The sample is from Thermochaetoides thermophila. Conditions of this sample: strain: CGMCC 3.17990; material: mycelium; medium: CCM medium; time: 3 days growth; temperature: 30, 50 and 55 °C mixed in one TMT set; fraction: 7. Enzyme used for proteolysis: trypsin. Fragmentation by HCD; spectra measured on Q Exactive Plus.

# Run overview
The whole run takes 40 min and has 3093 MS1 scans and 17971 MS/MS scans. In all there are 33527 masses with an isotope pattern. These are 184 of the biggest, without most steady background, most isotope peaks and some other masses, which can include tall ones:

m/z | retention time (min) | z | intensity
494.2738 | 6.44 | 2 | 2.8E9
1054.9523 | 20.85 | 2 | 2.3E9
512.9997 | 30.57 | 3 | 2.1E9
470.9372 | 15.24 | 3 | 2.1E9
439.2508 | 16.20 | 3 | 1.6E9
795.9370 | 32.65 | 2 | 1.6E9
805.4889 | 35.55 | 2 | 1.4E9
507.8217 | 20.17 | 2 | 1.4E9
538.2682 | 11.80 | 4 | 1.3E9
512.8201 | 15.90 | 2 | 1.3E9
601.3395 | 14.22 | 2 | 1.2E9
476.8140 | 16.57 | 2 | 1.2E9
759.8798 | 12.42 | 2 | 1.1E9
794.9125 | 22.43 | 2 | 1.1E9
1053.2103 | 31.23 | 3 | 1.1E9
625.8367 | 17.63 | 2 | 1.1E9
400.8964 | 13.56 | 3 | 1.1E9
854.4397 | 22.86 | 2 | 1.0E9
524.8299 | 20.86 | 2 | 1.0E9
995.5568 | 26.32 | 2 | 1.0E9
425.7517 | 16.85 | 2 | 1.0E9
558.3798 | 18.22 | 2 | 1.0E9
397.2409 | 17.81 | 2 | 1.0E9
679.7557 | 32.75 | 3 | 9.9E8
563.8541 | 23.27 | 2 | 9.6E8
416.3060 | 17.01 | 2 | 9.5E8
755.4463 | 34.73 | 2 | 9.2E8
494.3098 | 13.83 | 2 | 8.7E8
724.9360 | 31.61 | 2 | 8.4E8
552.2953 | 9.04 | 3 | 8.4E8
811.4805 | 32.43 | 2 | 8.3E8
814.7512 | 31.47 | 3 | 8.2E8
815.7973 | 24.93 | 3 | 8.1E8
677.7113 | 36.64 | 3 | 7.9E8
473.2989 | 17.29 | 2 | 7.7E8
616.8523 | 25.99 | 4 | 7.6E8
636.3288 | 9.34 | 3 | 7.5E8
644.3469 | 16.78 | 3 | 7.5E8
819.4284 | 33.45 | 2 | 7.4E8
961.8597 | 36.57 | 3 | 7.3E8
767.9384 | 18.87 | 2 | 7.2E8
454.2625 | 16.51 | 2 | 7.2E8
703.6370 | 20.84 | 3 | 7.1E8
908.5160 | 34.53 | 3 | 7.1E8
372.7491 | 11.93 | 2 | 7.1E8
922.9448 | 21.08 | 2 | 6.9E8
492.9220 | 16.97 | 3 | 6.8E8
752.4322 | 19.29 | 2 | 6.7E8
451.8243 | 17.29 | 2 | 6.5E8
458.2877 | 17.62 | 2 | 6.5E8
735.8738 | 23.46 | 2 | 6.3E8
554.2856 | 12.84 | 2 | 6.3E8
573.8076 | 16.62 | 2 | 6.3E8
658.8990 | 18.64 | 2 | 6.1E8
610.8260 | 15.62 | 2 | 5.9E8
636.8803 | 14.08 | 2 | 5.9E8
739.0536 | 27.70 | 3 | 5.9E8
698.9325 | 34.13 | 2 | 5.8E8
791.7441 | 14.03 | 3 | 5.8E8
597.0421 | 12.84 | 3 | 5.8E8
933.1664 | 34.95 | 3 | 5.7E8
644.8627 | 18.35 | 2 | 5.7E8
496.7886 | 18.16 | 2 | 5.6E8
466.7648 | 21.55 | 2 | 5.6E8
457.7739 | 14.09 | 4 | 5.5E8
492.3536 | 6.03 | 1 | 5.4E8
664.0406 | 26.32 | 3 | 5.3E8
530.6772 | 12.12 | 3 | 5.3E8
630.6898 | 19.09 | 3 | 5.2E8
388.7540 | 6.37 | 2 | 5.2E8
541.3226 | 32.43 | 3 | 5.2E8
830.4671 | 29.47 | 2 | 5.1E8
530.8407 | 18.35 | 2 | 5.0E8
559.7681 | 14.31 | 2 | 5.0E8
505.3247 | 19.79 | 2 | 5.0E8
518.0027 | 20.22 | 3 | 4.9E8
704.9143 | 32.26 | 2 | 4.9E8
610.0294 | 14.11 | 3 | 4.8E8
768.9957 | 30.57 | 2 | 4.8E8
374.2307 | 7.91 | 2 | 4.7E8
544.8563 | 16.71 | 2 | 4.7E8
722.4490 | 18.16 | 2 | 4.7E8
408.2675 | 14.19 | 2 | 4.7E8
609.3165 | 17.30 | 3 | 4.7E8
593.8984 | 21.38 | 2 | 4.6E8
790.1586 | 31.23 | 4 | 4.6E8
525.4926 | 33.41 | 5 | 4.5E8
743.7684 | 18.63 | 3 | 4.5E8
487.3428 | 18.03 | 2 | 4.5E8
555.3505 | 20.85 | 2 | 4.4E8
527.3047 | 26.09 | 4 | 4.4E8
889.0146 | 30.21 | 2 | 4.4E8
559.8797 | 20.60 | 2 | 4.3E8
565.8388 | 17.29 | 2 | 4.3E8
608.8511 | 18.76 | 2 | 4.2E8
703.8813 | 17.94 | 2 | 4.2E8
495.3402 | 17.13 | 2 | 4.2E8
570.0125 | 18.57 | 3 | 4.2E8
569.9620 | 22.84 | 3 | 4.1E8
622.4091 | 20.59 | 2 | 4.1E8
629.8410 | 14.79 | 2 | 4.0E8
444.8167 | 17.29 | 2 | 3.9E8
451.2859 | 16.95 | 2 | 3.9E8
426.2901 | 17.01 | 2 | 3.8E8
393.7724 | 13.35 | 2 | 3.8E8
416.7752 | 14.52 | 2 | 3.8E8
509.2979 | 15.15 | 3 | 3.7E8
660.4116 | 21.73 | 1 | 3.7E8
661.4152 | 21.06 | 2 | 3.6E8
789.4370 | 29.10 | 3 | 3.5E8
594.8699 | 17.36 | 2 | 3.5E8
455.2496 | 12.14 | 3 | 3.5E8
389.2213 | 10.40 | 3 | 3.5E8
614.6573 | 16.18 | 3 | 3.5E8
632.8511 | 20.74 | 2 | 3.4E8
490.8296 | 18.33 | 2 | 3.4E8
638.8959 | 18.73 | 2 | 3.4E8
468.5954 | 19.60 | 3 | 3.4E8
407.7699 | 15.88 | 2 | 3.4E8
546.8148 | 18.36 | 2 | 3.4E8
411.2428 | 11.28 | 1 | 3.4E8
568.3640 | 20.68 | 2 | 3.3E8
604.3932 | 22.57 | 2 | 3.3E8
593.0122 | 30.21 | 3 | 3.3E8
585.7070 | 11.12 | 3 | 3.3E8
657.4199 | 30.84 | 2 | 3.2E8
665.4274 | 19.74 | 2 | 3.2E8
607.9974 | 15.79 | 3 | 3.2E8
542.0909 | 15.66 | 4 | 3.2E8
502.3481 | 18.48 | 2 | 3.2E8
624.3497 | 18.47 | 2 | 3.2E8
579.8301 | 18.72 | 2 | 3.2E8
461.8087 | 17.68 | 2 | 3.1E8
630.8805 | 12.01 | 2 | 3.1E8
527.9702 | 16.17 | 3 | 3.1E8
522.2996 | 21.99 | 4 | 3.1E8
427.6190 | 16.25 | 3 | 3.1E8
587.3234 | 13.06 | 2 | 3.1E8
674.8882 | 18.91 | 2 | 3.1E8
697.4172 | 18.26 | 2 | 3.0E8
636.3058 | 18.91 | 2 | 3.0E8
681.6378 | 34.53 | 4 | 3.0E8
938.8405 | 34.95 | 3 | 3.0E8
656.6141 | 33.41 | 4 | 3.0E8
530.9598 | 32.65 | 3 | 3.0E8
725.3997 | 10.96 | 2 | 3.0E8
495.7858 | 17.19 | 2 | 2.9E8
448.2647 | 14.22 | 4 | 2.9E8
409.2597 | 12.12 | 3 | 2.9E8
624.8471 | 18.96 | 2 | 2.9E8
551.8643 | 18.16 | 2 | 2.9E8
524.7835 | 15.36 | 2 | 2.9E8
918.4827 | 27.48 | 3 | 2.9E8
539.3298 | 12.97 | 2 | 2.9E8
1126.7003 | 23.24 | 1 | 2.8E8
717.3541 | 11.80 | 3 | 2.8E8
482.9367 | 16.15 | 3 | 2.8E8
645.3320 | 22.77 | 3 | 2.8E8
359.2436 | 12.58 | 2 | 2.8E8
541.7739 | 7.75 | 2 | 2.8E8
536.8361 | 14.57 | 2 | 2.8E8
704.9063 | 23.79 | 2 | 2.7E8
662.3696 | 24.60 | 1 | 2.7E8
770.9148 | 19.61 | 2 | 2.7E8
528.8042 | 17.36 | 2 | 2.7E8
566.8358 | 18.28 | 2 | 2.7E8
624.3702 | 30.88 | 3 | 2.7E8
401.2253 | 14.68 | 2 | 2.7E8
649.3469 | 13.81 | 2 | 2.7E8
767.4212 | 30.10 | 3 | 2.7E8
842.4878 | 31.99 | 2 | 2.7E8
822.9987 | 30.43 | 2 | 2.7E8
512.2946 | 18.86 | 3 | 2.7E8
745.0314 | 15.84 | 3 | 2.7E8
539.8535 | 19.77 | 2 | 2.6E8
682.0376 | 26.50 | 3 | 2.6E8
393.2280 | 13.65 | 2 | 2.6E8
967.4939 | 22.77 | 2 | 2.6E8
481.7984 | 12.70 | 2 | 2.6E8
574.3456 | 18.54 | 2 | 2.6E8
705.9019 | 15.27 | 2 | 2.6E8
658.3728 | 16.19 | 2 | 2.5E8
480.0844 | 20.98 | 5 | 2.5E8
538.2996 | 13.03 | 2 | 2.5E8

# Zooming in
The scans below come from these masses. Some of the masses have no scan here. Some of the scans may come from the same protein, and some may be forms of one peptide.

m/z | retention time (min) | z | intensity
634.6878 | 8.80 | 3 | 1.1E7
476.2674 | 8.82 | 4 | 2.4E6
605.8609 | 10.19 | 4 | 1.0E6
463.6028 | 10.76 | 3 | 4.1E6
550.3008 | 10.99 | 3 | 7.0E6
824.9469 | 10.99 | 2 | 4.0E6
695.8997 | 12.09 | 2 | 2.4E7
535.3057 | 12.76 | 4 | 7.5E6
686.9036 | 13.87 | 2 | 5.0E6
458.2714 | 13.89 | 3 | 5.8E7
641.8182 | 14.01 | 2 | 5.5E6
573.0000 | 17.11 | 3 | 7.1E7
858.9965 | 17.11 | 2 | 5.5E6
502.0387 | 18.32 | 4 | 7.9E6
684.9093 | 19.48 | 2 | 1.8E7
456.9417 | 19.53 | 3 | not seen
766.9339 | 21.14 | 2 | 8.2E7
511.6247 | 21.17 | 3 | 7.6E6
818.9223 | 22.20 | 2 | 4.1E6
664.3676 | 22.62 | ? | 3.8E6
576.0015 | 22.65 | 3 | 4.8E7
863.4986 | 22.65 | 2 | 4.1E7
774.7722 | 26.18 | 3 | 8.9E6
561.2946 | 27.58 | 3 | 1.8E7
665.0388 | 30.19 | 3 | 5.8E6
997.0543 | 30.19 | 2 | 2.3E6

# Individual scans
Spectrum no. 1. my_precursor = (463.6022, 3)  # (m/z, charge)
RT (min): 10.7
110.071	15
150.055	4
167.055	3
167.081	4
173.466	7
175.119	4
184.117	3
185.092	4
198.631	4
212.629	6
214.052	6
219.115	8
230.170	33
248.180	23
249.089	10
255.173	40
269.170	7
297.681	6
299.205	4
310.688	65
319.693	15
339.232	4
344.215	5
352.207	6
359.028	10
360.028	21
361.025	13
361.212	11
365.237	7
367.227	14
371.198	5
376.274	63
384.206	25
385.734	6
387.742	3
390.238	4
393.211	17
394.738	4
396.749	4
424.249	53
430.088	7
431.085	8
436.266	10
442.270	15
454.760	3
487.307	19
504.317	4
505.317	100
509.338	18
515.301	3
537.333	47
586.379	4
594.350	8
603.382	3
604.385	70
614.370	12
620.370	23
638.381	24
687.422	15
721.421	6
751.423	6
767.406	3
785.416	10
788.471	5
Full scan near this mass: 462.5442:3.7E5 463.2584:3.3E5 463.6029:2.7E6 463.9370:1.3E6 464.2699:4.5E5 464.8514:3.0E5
Fragment assignments: y1 376.27 | y2 505.32 | y3 604.39 | y4 751.42 | b1 367.23 | b1 2+ 184.12 | b2 424.25 | b2 2+ 212.63 | b3 537.33 | b3 2+ 269.17 | b4 638.38 | b4 2+ 319.69 | b5 785.42 | b5 2+ 393.21 | y2-H2O 487.31 | y3-H2O 586.38 | y4-CH4SO 687.42 | y5-CH4SO 788.47 | b4-H2O 620.37 | b4-H2O 2+ 310.69 | b5-CH4SO 721.42 | b5-H2O 767.41 | b5-H2O 2+ 384.21 | a1 339.23 | a3 509.34 | prec-CH4SO 3+ 442.27 | int. TM[+15.9949] 249.09 | immonium H 110.07 | cleaved tag 230.17
Peptide matches:
- [+229.1629]-HGITM[+15.9949]VEK[+229.1629] [99%]

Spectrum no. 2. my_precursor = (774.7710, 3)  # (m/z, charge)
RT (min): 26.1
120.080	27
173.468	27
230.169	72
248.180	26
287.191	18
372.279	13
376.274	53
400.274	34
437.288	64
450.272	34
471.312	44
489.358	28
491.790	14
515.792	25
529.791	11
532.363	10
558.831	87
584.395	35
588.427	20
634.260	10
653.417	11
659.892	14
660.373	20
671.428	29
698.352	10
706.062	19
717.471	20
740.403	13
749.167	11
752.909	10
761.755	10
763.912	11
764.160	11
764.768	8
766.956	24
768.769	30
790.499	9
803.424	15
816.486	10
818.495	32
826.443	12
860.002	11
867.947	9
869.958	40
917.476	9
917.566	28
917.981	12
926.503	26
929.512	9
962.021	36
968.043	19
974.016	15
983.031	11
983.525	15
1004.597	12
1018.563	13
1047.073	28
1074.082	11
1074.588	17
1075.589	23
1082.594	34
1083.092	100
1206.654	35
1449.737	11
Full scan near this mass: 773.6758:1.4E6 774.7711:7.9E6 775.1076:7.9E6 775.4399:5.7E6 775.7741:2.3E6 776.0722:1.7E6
Fragment assignments: y1 376.27 | y2 489.36 | y3 588.43 | y4 717.47 | y5 2+ 437.29 | y7 2+ 558.83 | y11 2+ 752.91 | y12 2+ 826.44 | y13 2+ 869.96 | y14 2+ 926.50 | y15 2+ 962.02 | y16 2+ 1018.56 | b1 287.19 | b2 400.27 | b3 471.31 | b4 584.40 | b5 671.43 | b6 818.50 | b7 917.57 | b8 1004.60 | b10 1206.65 | b12 1449.74 | b13 2+ 803.42 | b14 2+ 867.95 | b15 2+ 917.48 | b16 2+ 974.02 | y14-NH3 2+ 917.98 | b5-H2O 653.42 | a2 372.28 | a6 790.50 | prec-H2O 3+ 768.77 | immonium F 120.08 | cleaved tag 230.17
Peptide matches:
- [+229.1629]-GLAISFVSSDQDREVLK[+229.1629] [99%]

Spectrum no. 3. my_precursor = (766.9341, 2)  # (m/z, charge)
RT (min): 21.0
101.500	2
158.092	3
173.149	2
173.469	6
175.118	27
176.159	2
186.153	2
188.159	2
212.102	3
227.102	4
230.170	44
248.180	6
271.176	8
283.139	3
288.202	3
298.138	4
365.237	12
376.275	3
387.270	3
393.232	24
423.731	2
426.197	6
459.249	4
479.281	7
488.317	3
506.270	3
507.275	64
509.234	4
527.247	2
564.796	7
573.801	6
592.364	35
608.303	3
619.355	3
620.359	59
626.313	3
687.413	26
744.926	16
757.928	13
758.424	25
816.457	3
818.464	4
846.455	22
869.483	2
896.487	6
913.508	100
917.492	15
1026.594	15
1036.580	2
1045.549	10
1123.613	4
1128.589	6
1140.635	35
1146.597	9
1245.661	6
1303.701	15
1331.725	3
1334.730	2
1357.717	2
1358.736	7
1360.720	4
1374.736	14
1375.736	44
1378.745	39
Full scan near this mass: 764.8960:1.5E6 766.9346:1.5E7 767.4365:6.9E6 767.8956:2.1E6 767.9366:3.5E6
Fragment assignments: y1 175.12 | y2 288.20 | y3 387.27 | y4 488.32 | y6 687.41 | y7 816.46 | y8 913.51 | y9 1026.59 | y10 1140.64 | b1 393.23 | b2 507.28 | b3 620.36 | b5 846.46 | b6 917.49 | b7 1045.55 | b8 1146.60 | b9 1245.66 | b10 1358.74 | y1-NH3 158.09 | y2-NH3 271.18 | y8-NH3 896.49 | y10-NH3 1123.61 | b8-H2O 1128.59 | a1 365.24 | a2 479.28 | a3 592.36 | a5 818.46 | prec-H2O 2+ 757.93 | prec-NH3 2+ 758.42 | int. PE 227.10 | int. PEA 298.14 | int. PEAQ 426.20 | int. PEAQT 527.25 | int. PEAQTV 626.31 | cleaved tag 230.17
Peptide matches:
- [+229.1629]-YNIPEAQTVIR [99%]

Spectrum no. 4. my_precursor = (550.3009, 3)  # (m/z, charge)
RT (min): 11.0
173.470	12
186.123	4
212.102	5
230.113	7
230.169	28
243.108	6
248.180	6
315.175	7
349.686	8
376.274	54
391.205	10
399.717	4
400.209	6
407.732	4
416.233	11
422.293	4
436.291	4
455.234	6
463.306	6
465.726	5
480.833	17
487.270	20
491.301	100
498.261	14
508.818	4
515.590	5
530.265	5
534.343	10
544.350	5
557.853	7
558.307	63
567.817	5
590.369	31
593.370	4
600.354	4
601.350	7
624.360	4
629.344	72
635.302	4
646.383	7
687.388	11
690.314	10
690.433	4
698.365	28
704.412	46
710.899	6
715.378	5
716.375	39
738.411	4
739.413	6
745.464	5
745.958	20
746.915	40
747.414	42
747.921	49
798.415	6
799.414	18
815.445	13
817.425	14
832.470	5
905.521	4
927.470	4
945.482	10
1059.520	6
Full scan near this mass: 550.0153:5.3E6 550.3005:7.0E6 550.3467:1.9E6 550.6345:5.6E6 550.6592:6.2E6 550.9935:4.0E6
Fragment assignments: y1 376.27 | y2 491.30 | y3 590.37 | y4 704.41 | y5 832.47 | b2 416.23 | b3 487.27 | b4 558.31 | b5 629.34 | b6 716.38 | b7 817.43 | b8 945.48 | b9 1059.52 | y4-NH3 687.39 | y5-NH3 815.45 | y5-H2O 2+ 407.73 | b6-H2O 698.37 | b7-H2O 799.41 | b8-H2O 927.47 | a5 601.35 | int. TQ-H2O 212.10 | int. TQ 230.11 | int. QN 243.11 | cleaved tag 230.17
Peptide matches:
- [+229.1629]-ADAAASTQNVDK[+229.1629] [99%]

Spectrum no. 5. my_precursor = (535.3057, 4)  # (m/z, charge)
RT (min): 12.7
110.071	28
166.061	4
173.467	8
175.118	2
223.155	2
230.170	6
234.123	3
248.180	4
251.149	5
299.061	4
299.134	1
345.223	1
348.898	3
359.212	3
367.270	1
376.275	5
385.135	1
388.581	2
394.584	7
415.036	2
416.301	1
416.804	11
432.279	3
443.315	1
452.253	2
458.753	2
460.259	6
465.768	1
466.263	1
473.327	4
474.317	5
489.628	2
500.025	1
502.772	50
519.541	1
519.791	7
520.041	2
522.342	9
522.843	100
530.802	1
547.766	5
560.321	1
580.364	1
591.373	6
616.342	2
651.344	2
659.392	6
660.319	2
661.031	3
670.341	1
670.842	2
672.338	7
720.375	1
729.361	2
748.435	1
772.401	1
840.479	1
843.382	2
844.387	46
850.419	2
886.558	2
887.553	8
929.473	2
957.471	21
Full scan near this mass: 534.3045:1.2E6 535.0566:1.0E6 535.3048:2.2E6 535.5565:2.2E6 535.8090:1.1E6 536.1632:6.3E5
Fragment assignments: y1 376.28 | y2 2+ 367.27 | y3 2+ 416.80 | y4 2+ 474.32 | y5 2+ 522.84 | y5 3+ 348.90 | y6 2+ 591.37 | y6 3+ 394.58 | y7 3+ 432.28 | y9 3+ 489.63 | y11 3+ 560.32 | b1 359.21 | b2 460.26 | b4 672.34 | b5 729.36 | b6 844.39 | b7 957.47 | b8 2+ 547.77 | a7 929.47 | prec-H2O 4+ 530.80 | int. IH-CO 223.16 | int. IH 251.15 | int. PDGD 385.14 | immonium H 110.07 | cleaved tag 230.17
Peptide matches:
- [+229.1629]-ETPDGDIHPDVK[+229.1629]K[+229.1629] [99%]

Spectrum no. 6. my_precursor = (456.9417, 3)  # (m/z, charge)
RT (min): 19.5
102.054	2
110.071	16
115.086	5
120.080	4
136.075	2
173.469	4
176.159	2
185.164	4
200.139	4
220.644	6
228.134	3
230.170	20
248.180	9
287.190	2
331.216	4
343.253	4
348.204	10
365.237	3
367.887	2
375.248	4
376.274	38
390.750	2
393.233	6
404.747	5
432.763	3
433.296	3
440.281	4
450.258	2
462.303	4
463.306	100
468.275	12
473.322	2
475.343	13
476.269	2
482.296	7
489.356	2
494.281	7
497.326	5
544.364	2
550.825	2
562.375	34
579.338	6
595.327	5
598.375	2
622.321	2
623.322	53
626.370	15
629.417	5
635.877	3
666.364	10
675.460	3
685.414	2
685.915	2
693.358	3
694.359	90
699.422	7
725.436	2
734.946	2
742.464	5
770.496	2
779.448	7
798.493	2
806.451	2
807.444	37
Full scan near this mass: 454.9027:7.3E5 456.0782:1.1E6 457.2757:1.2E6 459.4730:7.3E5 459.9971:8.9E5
Fragment assignments: y1 376.27 | y2 463.31 | y3 562.38 | y4 675.46 | b1 393.23 | b2 494.28 | b3 623.32 | b4 694.36 | b5 807.44 | y3-H2O 544.36 | b2-H2O 476.27 | a1 365.24 | a3 595.33 | a4 666.36 | a5 779.45 | immonium E 102.05 | immonium Y 136.08 | cleaved tag 230.17
Peptide matches:
- [+229.1629]-YTEALVSK[+229.1629] [99%]

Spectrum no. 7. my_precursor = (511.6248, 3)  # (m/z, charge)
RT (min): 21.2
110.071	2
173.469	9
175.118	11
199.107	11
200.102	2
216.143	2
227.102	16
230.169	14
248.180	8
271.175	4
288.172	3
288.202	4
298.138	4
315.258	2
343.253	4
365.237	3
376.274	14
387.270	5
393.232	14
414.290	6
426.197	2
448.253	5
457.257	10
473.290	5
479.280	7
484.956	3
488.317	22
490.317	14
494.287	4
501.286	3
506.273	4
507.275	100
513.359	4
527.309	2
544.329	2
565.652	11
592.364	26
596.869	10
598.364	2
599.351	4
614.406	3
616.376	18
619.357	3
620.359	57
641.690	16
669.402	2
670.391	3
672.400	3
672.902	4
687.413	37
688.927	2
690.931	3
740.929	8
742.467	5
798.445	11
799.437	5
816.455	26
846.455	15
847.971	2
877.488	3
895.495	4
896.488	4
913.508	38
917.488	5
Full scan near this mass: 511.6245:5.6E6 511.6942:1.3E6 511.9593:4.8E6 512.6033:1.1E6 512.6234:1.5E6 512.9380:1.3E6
Same neutral mass as scan 3, at another charge and at about the same time. Shared peaks include scan 3's b6, y1, y2, y3, y4, y6, y7 and y8.
Fragment assignments: y1 175.12 | y2 288.20 | y3 387.27 | y4 488.32 | y5 616.38 | y6 687.41 | y7 816.46 | y8 913.51 | y8 2+ 457.26 | b1 393.23 | b2 507.28 | b3 620.36 | b5 846.46 | b6 917.49 | y2-NH3 271.18 | y5-H2O 598.36 | y5-NH3 599.35 | y6-H2O 669.40 | y6-NH3 670.39 | y7-H2O 798.45 | y8-H2O 895.50 | y8-NH3 896.49 | y8-H2O 2+ 448.25 | a1 365.24 | a2 479.28 | a3 592.36 | int. PE-CO 199.11 | int. AQ 200.10 | int. PE 227.10 | int. PEA 298.14 | int. PEAQ 426.20 | cleaved tag 230.17
Peptide matches:
- [+229.1629]-YNIPEAQTVIR [99%]

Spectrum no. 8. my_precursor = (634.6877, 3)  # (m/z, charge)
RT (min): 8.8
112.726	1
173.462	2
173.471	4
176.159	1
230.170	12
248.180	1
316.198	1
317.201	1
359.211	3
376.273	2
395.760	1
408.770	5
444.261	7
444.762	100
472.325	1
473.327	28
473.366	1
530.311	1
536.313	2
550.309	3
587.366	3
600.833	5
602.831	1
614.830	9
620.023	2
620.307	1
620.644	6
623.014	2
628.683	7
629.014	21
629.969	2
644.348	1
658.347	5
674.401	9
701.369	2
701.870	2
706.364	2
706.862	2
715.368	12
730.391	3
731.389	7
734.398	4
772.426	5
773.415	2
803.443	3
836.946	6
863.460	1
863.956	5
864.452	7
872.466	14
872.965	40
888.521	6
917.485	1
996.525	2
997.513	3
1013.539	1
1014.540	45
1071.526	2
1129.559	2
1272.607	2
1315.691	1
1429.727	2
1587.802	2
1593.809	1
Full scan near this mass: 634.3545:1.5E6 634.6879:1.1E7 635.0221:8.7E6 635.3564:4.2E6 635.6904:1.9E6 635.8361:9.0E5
Fragment assignments: y1 376.27 | y2 473.33 | y3 587.37 | y4 674.40 | y5 803.44 | y6 917.49 | y7 1014.54 | y8 1129.56 | y10 2+ 772.43 | b1 359.21 | b4 888.52 | b4 2+ 444.76 | b6 2+ 550.31 | b7 2+ 614.83 | b8 1315.69 | b8 2+ 658.35 | b9 1429.73 | b9 2+ 715.37 | y7-H2O 996.53 | y7-NH3 997.51 | b9-H2O 2+ 706.36 | prec-H2O 3+ 628.68 | prec-NH3 3+ 629.01 | int. GK[+229.1629]D 530.31 | cleaved tag 230.17 | b9-H2O 2+ iso1 706.86
Peptide matches:
- [+229.1629]-EGK[+229.1629]DPNESNPK[+229.1629] [99%]

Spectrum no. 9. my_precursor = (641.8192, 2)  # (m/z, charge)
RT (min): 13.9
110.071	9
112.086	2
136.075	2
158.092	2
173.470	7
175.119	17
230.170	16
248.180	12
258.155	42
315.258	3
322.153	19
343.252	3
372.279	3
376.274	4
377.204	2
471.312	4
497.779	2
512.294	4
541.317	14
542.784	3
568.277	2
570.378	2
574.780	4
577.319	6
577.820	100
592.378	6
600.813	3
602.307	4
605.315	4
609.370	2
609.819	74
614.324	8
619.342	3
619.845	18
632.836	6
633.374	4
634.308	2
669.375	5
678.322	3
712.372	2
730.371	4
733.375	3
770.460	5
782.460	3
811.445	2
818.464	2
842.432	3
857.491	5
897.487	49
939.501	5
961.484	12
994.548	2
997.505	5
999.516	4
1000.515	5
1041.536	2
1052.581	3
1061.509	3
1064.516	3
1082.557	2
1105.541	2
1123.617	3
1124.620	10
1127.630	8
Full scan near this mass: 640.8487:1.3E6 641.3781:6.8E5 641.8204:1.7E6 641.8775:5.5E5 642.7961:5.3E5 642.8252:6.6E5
Fragment assignments: y1 175.12 | y2 322.15 | y5 678.32 | b1 377.20 | b3 605.32 | b4 733.38 | b6 961.48 | y1-NH3 158.09 | y2-CH4SO 258.16 | y5-CH4SO 614.32 | y7-CH4SO 842.43 | b3-CH4SO 541.32 | b4-CH4SO 669.38 | b5-CH4SO 782.46 | b6-CH4SO 897.49 | a3 577.32 | prec-CH4SO 2+ 609.82 | immonium R-NH3 112.09 | cleaved tag 230.17
Peptide matches:
- [+229.1629]-M[+15.9949]LDQIDM[+15.9949]R [90%]
Likely interfering peptide: [+229.1629]-LQVAESHIR [z=2] - b2 471.31 | y4 512.29 | b3 570.38 | y6 712.37 | b5 770.46 | y7 811.45 | b6 857.49 | y8 939.50 | b7 994.55

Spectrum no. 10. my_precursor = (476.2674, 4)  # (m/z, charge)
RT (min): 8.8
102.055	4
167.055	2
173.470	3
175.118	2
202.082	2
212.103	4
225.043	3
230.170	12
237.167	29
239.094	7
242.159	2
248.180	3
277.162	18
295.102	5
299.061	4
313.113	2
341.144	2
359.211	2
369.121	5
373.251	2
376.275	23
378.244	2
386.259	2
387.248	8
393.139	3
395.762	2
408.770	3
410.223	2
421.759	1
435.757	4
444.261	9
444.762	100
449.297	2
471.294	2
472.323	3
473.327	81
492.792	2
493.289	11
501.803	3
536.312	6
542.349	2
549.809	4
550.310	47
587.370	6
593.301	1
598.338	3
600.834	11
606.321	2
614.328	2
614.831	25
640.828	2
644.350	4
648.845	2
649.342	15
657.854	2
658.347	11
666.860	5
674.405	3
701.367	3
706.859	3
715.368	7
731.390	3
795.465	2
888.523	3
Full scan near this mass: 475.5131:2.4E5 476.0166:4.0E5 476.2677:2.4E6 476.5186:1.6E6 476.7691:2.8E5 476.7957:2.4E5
The same neutral mass as scan 8, in a different charge state and at about the same time. Shared peaks include that scan's b6 2+, b7 2+, b8 2+, b9 2+, y1, y2, y3 and y4.
Fragment assignments: y1 376.28 | y2 473.33 | y2 2+ 237.17 | y3 587.37 | y4 674.41 | b1 359.21 | b3 2+ 387.25 | b4 888.52 | b4 2+ 444.76 | b5 2+ 493.29 | b6 2+ 550.31 | b7 2+ 614.83 | b8 2+ 658.35 | b9 2+ 715.37 | b3-H2O 2+ 378.24 | b4-H2O 2+ 435.76 | b7-NH3 2+ 606.32 | b8-H2O 2+ 649.34 | b9-NH3 2+ 706.86 | int. SN 202.08 | int. PN 212.10 | int. PNE 341.14 | immonium E 102.06 | cleaved tag 230.17
Peptide matches:
- [+229.1629]-EGK[+229.1629]DPNESNPK[+229.1629] [99%]

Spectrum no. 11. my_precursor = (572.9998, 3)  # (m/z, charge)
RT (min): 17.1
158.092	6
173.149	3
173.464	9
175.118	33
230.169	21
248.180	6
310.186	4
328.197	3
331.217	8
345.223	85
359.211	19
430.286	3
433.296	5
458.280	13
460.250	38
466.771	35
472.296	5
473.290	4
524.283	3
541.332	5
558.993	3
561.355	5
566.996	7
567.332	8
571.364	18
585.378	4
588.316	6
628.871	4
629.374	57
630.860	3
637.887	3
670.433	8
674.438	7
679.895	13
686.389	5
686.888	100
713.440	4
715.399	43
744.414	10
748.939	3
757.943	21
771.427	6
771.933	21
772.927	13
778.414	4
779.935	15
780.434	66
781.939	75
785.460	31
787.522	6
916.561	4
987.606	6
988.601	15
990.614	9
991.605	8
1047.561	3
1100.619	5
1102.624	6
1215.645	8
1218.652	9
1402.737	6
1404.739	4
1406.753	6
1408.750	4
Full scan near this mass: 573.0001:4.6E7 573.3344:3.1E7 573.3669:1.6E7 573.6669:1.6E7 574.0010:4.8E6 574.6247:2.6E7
Fragment assignments: y1 175.12 | y3 345.22 | y4 460.25 | y6 2+ 466.77 | y7 1047.56 | y7 2+ 524.28 | y10 2+ 679.90 | b1 359.21 | b2 458.28 | b3 571.36 | b4 670.43 | b5 785.46 | b7 2+ 629.37 | b8 2+ 686.89 | b9 2+ 715.40 | b10 2+ 771.93 | y1-NH3 158.09 | y3-NH3 328.20 | a1 331.22 | a2 430.29 | prec-H2O 3+ 567.00 | int. DK[+229.1629] 473.29 | int. DK[+229.1629]D 588.32 | cleaved tag 230.17 | prec-H2O 3+ iso1 567.33
Peptide matches:
- [+229.1629]-EVLVDK[+229.1629]DDGIR [99%]

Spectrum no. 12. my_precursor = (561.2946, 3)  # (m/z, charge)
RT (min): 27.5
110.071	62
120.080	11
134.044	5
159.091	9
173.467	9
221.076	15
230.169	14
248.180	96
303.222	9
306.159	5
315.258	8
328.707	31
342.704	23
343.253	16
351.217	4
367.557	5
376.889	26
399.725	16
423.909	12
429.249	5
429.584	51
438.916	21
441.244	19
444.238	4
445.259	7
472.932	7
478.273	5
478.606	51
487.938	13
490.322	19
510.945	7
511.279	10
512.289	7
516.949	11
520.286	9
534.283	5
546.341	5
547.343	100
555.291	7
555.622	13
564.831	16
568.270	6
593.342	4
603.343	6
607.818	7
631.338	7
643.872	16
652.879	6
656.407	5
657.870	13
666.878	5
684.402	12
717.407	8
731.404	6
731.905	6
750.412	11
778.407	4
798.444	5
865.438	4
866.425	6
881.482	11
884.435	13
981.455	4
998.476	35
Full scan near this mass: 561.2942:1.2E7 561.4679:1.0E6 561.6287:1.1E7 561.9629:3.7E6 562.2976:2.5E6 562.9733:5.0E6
Fragment assignments: nothing assigned
Peptide matches: no confident match

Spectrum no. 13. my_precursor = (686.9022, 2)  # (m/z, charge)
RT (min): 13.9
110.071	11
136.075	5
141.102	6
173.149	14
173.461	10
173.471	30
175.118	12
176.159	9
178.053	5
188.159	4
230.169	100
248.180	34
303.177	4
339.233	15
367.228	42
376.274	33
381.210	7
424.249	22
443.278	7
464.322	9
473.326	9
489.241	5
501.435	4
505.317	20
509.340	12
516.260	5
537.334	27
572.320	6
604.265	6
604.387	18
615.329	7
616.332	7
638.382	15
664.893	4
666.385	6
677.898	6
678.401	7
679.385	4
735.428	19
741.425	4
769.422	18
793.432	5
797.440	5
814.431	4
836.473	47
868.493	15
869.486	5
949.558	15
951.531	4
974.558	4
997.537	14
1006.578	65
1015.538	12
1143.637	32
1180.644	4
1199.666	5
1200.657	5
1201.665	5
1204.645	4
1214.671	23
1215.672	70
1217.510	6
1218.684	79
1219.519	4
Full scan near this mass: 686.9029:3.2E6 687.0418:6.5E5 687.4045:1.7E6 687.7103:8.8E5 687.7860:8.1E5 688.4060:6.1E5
Compared with scan 1, this peptide measures about 15.99 Da lighter. Recurring here: scan 1's b1, b2, b3, b4, y1, y2 and y3. Shifted by that mass: scan 1's b5 to 769.42, y4 to 735.43.
Fragment assignments: y1 376.27 | y2 505.32 | y3 604.39 | y4 735.43 | y5 836.47 | y6 949.56 | y7 1006.58 | b1 367.23 | b2 424.25 | b3 537.33 | b4 638.38 | b5 769.42 | b6 868.49 | b7 997.54 | a1 339.23 | a3 509.34 | a5 741.43 | prec-H2O 2+ 677.90 | immonium H 110.07 | cleaved tag 230.17 | prec-H2O 2+ iso1 678.40
Peptide matches:
- [+229.1629]-HGITMVEK[+229.1629] [99%]

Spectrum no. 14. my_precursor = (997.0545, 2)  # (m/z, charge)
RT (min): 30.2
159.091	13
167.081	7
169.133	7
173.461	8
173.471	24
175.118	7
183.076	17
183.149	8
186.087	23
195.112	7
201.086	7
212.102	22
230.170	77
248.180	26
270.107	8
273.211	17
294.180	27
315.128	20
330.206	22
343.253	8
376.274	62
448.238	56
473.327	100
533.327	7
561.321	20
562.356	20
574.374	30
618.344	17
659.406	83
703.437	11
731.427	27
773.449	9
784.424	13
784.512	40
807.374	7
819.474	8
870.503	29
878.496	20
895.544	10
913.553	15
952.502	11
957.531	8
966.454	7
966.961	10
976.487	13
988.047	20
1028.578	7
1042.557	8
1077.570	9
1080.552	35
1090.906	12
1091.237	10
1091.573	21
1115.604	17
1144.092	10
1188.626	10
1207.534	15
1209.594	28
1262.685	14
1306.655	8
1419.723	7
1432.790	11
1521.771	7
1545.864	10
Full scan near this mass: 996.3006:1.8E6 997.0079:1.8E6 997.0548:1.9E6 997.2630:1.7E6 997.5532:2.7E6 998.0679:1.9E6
Fragment assignments: y1 376.27 | y2 473.33 | y3 574.37 | y5 784.51 | y6 913.55 | y7 1028.58 | y8 1115.60 | y9 1262.69 | y11 1432.79 | y12 1545.86 | b1 448.24 | b2 561.32 | b3 618.34 | b4 731.43 | b5 878.50 | b7 1080.55 | b8 1209.59 | b9 1306.66 | b10 1419.72 | y6-H2O 895.54 | a2 533.33 | a4 703.44 | prec-H2O 2+ 988.05 | immonium W 159.09 | cleaved tag 230.17
Peptide matches:
- [+229.1629]-W[+31.9898]IGLFSDEPITPK[+229.1629] [90%]

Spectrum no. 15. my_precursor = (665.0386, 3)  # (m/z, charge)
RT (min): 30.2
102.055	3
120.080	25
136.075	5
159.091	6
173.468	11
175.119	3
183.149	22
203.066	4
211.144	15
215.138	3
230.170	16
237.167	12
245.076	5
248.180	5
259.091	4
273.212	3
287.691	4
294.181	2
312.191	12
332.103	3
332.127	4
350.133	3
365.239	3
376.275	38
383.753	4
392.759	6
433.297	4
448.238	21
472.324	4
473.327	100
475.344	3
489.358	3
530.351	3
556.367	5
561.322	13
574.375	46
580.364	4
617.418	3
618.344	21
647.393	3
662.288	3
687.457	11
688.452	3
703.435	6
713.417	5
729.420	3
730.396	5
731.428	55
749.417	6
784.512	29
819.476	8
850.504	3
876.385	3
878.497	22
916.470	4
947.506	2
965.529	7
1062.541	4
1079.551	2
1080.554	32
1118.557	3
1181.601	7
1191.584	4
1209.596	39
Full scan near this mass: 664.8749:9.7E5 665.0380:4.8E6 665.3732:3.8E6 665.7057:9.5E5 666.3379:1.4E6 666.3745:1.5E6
The same neutral mass as scan 14, at another charge and at about the same time. Recurring here: that scan's b4, b5, b7, b8, y1, y2, y3 and y5.
Fragment assignments: y1 376.28 | y2 473.33 | y2 2+ 237.17 | y3 574.38 | y3 2+ 287.69 | y4 687.46 | y5 784.51 | y5 2+ 392.76 | b1 448.24 | b2 561.32 | b3 618.34 | b4 731.43 | b5 878.50 | b6 965.53 | b7 1080.55 | b8 1209.60 | y3-H2O 556.37 | y5-H2O 2+ 383.75 | b4-H2O 713.42 | b7-H2O 1062.54 | b8-H2O 1191.58 | a4 703.44 | a5 850.50 | a8 1181.60 | int. PI-CO 183.15 | int. SD 203.07 | int. PI 211.14 | int. IT 215.14 | int. DE 245.08 | int. PIT-H2O 294.18 | int. PIT 312.19 | int. FSD 350.13 | immonium E 102.06 | immonium F 120.08 | immonium W 159.09 | cleaved tag 230.17
Peptide matches:
- [+229.1629]-W[+31.9898]IGLFSDEPITPK[+229.1629] [90%]

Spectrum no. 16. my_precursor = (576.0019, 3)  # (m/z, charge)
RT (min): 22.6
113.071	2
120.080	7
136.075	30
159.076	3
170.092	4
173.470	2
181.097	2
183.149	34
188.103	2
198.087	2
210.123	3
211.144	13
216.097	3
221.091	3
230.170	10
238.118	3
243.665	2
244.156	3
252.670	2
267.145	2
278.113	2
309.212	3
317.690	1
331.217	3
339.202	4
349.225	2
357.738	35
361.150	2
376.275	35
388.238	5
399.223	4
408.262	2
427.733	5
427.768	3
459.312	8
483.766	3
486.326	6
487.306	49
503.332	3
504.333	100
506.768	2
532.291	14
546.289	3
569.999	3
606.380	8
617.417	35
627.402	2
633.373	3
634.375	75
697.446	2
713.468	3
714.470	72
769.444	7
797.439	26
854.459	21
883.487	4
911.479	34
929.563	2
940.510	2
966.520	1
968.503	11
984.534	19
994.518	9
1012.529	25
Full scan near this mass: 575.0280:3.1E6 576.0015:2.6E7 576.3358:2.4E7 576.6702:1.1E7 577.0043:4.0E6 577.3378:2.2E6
Fragment assignments: y1 376.28 | y2 504.33 | y2 2+ 252.67 | y3 617.42 | y3 2+ 309.21 | y4 714.47 | y4 2+ 357.74 | y5 2+ 408.26 | y7 929.56 | b1 331.22 | b2 388.24 | b3 487.31 | b4 634.38 | b5 797.44 | b6 854.46 | b7 911.48 | b8 1012.53 | y2-H2O 486.33 | y2-NH3 2+ 244.16 | y4-NH3 697.45 | y4-NH3 2+ 349.23 | y6-H2O 2+ 427.77 | b8-H2O 994.52 | a3 459.31 | a4 606.38 | a5 769.44 | a7 883.49 | a8 984.53 | prec-H2O 3+ 570.00 | int. GT 159.08 | int. PI-CO 183.15 | int. GGT-H2O 198.09 | int. PI 211.14 | int. GGT 216.10 | int. YG 221.09 | int. YGG 278.11 | int. PIQ 339.20 | immonium F 120.08 | immonium Y 136.08 | cleaved tag 230.17
Peptide matches:
- [+229.1629]-TGVFYGGTPIQK[+229.1629] [99%]

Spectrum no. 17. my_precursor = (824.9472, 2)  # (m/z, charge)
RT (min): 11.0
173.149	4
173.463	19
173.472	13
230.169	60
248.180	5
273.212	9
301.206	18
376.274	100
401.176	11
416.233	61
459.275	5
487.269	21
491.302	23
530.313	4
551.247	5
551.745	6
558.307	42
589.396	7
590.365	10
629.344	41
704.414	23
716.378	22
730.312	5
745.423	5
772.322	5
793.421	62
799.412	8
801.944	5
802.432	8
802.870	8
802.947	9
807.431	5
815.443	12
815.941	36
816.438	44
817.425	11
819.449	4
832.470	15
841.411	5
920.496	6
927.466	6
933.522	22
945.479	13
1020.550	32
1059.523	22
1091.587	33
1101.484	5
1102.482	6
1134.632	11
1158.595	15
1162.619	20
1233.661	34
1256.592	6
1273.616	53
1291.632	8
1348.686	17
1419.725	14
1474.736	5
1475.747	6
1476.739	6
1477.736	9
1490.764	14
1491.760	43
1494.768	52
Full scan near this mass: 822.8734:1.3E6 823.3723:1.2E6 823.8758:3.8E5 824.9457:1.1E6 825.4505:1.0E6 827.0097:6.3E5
The same neutral mass as scan 4, in a different charge state and at about the same time. Shared peaks include that scan's b7, b8, b9, y1, y2, y3, y4 and y5.
Fragment assignments: y1 376.27 | y2 491.30 | y3 590.37 | y4 704.41 | y5 832.47 | y6 933.52 | y7 1020.55 | y8 1091.59 | y9 1162.62 | y10 1233.66 | y11 1348.69 | b1 301.21 | b2 416.23 | b3 487.27 | b4 558.31 | b5 629.34 | b6 716.38 | b7 817.43 | b8 945.48 | b9 1059.52 | b10 1158.60 | b11 1273.62 | y5-NH3 815.44 | b7-H2O 799.41 | b8-H2O 927.47 | b11-NH3 1256.59 | a1 273.21 | a3 459.28 | a4 530.31 | prec-H2O 2+ 815.94 | prec-NH3 2+ 816.44 | cleaved tag 230.17
Peptide matches:
- [+229.1629]-ADAAASTQNVDK[+229.1629] [99%]

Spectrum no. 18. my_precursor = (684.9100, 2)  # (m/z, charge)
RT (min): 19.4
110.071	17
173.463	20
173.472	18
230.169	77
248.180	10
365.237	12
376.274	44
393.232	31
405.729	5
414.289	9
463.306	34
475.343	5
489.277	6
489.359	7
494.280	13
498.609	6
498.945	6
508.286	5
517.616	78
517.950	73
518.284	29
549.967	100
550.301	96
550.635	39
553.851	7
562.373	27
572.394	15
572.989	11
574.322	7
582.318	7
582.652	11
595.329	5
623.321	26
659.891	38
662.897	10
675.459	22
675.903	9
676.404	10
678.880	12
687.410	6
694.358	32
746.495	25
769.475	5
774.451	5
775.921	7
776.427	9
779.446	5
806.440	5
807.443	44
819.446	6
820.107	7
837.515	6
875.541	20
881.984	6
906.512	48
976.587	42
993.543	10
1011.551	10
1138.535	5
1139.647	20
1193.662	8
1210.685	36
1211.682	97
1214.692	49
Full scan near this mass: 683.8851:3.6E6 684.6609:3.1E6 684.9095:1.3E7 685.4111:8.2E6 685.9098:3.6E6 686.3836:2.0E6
The same neutral mass as scan 6, at another charge and at about the same time. The peaks in common include that scan's b2, b3, b4, b5, y1, y2, y3 and y4.
Fragment assignments: y1 376.27 | y2 463.31 | y3 562.37 | y4 675.46 | y5 746.50 | y6 875.54 | y7 976.59 | b1 393.23 | b2 494.28 | b3 623.32 | b4 694.36 | b5 807.44 | b6 906.51 | b7 993.54 | a1 365.24 | a3 595.33 | a5 779.45 | prec-H2O 2+ 675.90 | cleaved tag 230.17 | prec-H2O 2+ iso1 676.40
Peptide matches:
- [+229.1629]-YTEALVSK[+229.1629] [99%]

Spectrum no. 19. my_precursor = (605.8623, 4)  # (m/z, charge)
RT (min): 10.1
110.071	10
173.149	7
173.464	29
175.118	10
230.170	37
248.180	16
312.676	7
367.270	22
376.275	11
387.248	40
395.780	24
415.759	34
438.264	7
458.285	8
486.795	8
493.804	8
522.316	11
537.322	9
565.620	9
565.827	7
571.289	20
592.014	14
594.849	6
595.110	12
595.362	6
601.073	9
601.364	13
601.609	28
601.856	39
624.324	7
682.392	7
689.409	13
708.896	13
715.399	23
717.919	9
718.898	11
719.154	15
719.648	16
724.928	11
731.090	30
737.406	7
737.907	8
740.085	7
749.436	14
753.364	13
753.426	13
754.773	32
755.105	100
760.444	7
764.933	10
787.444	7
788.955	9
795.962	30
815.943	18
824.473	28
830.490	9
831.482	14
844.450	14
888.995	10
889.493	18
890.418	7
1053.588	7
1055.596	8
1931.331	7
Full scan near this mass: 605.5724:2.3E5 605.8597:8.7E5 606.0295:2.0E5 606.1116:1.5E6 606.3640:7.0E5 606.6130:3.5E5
Fragment assignments: nothing assigned
Peptide matches: unknown

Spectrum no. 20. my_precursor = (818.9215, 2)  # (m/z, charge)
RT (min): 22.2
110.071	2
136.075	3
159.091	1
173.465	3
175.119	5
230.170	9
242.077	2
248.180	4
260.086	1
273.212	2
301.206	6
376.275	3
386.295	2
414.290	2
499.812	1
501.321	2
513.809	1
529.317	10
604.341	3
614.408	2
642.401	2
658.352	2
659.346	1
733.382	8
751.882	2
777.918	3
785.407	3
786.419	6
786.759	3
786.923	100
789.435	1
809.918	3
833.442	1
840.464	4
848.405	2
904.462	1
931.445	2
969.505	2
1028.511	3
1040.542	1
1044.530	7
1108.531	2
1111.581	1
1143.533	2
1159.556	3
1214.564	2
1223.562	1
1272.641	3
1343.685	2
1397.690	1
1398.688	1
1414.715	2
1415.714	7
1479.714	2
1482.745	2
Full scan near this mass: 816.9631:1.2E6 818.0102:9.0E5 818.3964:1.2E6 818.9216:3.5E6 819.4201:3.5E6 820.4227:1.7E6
Fragment assignments: y1 175.12 | y6 604.34 | y7 733.38 | y8 848.41 | y10 1108.53 | y11 1223.56 | b1 301.21 | b2 414.29 | b3 529.32 | b4 642.40 | b5 789.44 | b6 904.46 | y9-CH4SO 931.45 | y10-CH4SO 1044.53 | y11-CH4SO 1159.56 | y12-CH4SO 1272.64 | b6-CH4SO 840.46 | b7-CH4SO 969.51 | b8-CH4SO 1040.54 | b9-CH4SO 1111.58 | a1 273.21 | a2 386.30 | a3 501.32 | a4 614.41 | prec-CH4SO 2+ 786.92 | prec-H2O 2+ 809.92 | cleaved tag 230.17
Peptide matches:
- [+229.1629]-AIDLM[+15.9949]DEAASSLR [99%]

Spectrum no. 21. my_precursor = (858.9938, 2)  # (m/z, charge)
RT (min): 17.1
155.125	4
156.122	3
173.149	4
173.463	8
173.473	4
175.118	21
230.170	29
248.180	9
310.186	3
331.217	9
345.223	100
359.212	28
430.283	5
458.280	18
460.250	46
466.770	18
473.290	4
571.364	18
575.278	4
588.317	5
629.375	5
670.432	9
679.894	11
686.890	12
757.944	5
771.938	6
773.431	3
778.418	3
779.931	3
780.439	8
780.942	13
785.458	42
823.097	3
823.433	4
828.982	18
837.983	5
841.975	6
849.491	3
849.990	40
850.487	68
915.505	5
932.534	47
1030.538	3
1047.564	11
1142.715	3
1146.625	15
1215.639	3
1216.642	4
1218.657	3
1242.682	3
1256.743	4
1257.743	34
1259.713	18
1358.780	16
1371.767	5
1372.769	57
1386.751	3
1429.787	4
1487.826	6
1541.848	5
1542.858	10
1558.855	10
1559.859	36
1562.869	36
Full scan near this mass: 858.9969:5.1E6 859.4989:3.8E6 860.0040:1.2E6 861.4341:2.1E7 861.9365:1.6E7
The same neutral mass as scan 11, at another charge and at about the same time. Recurring here: scan 11's b8 2+, b10 2+, y1, y3, y4, y6 2+, y7 and y10 2+.
Fragment assignments: y1 175.12 | y3 345.22 | y4 460.25 | y5 575.28 | y6 932.53 | y6 2+ 466.77 | y7 1047.56 | y8 1146.63 | y9 1259.71 | y10 1358.78 | y10 2+ 679.89 | b1 359.21 | b2 458.28 | b3 571.36 | b4 670.43 | b5 785.46 | b6 1142.72 | b7 1257.74 | b7 2+ 629.38 | b8 1372.77 | b8 2+ 686.89 | b9 1429.79 | b10 2+ 771.94 | y6-NH3 915.51 | y7-NH3 1030.54 | y9-NH3 1242.68 | a1 331.22 | a2 430.28 | prec-H2O 2+ 849.99 | prec-NH3 2+ 850.49 | int. DK[+229.1629] 473.29 | int. DK[+229.1629]D 588.32 | cleaved tag 230.17
Peptide matches:
- [+229.1629]-EVLVDK[+229.1629]DDGIR [99%]

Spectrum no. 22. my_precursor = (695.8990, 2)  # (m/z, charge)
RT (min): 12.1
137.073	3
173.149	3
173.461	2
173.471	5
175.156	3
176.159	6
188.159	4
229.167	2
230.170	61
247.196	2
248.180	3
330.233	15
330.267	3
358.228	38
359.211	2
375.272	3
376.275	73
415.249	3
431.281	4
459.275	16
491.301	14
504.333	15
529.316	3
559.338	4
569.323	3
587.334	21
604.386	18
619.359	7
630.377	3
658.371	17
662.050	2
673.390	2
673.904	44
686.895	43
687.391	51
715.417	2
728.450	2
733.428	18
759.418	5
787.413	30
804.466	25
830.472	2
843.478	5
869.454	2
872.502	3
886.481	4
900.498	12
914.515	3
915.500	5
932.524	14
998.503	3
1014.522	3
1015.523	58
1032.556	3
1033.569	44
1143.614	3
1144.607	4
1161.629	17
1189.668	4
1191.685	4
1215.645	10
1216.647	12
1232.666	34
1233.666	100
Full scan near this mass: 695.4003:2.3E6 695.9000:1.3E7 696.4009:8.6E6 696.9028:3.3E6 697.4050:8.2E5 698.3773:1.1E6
Fragment assignments: y1 376.28 | y2 491.30 | y3 604.39 | y4 733.43 | y5 804.47 | y6 932.52 | y7 1033.57 | b1 358.23 | b2 459.28 | b3 587.33 | b4 658.37 | b5 787.41 | b6 900.50 | b7 1015.52 | y4-H2O 715.42 | y6-H2O 914.52 | y6-NH3 915.50 | b3-H2O 569.32 | b7-NH3 998.50 | a1 330.23 | a2 431.28 | a3 559.34 | a4 630.38 | a5 759.42 | a6 872.50 | prec-H2O 2+ 686.90 | prec-NH3 2+ 687.39 | cleaved tag 230.17
Peptide matches:
- [+229.1629]-QTQAELDK[+229.1629] [99%]

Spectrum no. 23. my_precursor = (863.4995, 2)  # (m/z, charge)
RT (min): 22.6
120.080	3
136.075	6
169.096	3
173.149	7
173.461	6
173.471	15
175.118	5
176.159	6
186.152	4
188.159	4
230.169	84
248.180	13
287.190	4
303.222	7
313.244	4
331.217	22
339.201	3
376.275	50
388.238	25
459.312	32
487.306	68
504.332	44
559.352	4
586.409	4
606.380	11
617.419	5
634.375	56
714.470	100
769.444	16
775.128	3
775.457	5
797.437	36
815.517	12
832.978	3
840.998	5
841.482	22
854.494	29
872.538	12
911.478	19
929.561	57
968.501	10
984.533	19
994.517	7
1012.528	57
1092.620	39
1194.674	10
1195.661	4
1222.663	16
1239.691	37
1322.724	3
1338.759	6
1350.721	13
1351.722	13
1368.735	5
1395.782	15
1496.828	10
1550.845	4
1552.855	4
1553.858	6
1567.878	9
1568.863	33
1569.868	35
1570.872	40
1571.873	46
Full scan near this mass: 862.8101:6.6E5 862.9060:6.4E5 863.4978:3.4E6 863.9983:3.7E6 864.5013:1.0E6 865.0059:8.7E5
The same neutral mass as scan 16, in a different charge state and at about the same time. Recurring here: scan 16's b5, b7, b8, y1, y2, y3, y4 and y7.
Fragment assignments: y1 376.28 | y2 504.33 | y3 617.42 | y4 714.47 | y5 815.52 | y6 872.54 | y7 929.56 | y8 1092.62 | y9 1239.69 | y10 1338.76 | y11 1395.78 | b1 331.22 | b2 388.24 | b3 487.31 | b4 634.38 | b5 797.44 | b7 911.48 | b8 1012.53 | b10 1222.66 | b11 1350.72 | b8-H2O 994.52 | a1 303.22 | a3 459.31 | a4 606.38 | a5 769.44 | a8 984.53 | a10 1194.67 | a11 1322.72 | prec-H2O 2+ 854.49 | int. PIQ 339.20 | immonium F 120.08 | immonium Y 136.08 | cleaved tag 230.17 | b11 iso1 1351.72
Peptide matches:
- [+229.1629]-TGVFYGGTPIQK[+229.1629] [99%]

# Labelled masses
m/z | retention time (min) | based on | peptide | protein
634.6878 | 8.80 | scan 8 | [+229.1629]-EGK[+229.1629]DPNESNPK[+229.1629] | Uncharacterized protein (G0SC19)
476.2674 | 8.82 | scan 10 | [+229.1629]-EGK[+229.1629]DPNESNPK[+229.1629] | Uncharacterized protein (G0SC19)
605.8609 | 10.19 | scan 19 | unassigned | -
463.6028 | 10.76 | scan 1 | [+229.1629]-HGITM[+15.9949]VEK[+229.1629] | Saccharopine dehydrogenase [NADP(+), L-glutamate-forming] (G0SGC1)
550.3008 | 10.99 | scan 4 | [+229.1629]-ADAAASTQNVDK[+229.1629] | ATP-dependent RNA helicase SUB2 (G0S189)
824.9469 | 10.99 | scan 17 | [+229.1629]-ADAAASTQNVDK[+229.1629] | ATP-dependent RNA helicase SUB2 (G0S189)
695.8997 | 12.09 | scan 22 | [+229.1629]-QTQAELDK[+229.1629] | Putative heat shock protein (G0SCQ6)
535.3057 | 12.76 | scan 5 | [+229.1629]-ETPDGDIHPDVK[+229.1629]K[+229.1629] | Putative heat shock protein (G0SCQ6)
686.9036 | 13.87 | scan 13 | [+229.1629]-HGITMVEK[+229.1629] | Saccharopine dehydrogenase [NADP(+), L-glutamate-forming] (G0SGC1)
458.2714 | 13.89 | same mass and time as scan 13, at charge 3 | [+229.1629]-HGITMVEK[+229.1629] | Saccharopine dehydrogenase [NADP(+), L-glutamate-forming] (G0SGC1)
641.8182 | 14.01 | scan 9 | [+229.1629]-M[+15.9949]LDQIDM[+15.9949]R | ATP-dependent RNA helicase SUB2 (G0S189)
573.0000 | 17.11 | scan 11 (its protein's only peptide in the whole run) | [+229.1629]-EVLVDK[+229.1629]DDGIR | acetyl-CoA C-acyltransferase (G0SAJ1) (rests on one peptide)
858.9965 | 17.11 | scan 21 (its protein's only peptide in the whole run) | [+229.1629]-EVLVDK[+229.1629]DDGIR | acetyl-CoA C-acyltransferase (G0SAJ1) (rests on one peptide)
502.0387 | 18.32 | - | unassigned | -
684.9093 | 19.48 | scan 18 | [+229.1629]-YTEALVSK[+229.1629] | Uncharacterized protein (G0SC19)
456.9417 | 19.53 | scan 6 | [+229.1629]-YTEALVSK[+229.1629] | Uncharacterized protein (G0SC19)
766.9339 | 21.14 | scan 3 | [+229.1629]-YNIPEAQTVIR | Saccharopine dehydrogenase [NADP(+), L-glutamate-forming] (G0SGC1)
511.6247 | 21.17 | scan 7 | [+229.1629]-YNIPEAQTVIR | Saccharopine dehydrogenase [NADP(+), L-glutamate-forming] (G0SGC1)
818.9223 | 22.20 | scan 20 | [+229.1629]-AIDLM[+15.9949]DEAASSLR | Putative heat shock protein (G0SCQ6)
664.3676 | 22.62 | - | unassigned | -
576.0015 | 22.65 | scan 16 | [+229.1629]-TGVFYGGTPIQK[+229.1629] | ATP-dependent RNA helicase SUB2 (G0S189)
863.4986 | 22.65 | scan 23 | [+229.1629]-TGVFYGGTPIQK[+229.1629] | ATP-dependent RNA helicase SUB2 (G0S189)
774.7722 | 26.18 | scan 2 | [+229.1629]-GLAISFVSSDQDREVLK[+229.1629] | ATP-dependent RNA helicase SUB2 (G0S189)
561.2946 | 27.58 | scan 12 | unassigned | -
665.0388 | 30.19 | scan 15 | [+229.1629]-W[+31.9898]IGLFSDEPITPK[+229.1629] | Saccharopine dehydrogenase [NADP(+), L-glutamate-forming] (G0SGC1)
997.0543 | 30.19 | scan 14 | [+229.1629]-W[+31.9898]IGLFSDEPITPK[+229.1629] | Saccharopine dehydrogenase [NADP(+), L-glutamate-forming] (G0SGC1)

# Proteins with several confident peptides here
- Scans 1, 3, 7, 13, 14 and 15: 3 peptides of Saccharopine dehydrogenase [NADP(+), L-glutamate-forming] (CTHT_0065790, G0SGC1, Chaetomium thermophilum). These scans cover residues 236-246, 324-336 and 440-447 of its 450 residues.
- Scans 2, 4, 9, 16, 17 and 23: 4 peptides of ATP-dependent RNA helicase SUB2 (CTHT_0012740, G0S189, Chaetomium thermophilum). These scans cover residues 29-40, 150-161, 208-215 and 392-408 of its 434 residues.
- Scans 5, 20 and 22: 3 peptides of Putative heat shock protein (CTHT_0058070, G0SCQ6, Chaetomium thermophilum). These scans cover residues 311-323, 395-402 and 656-668 of its 802 residues.
- Scans 6, 8, 10 and 18: 2 peptides of Uncharacterized protein (CTHT_0055590, G0SC19, Chaetomium thermophilum). These scans cover residues 61-68 and 160-170 of its 399 residues.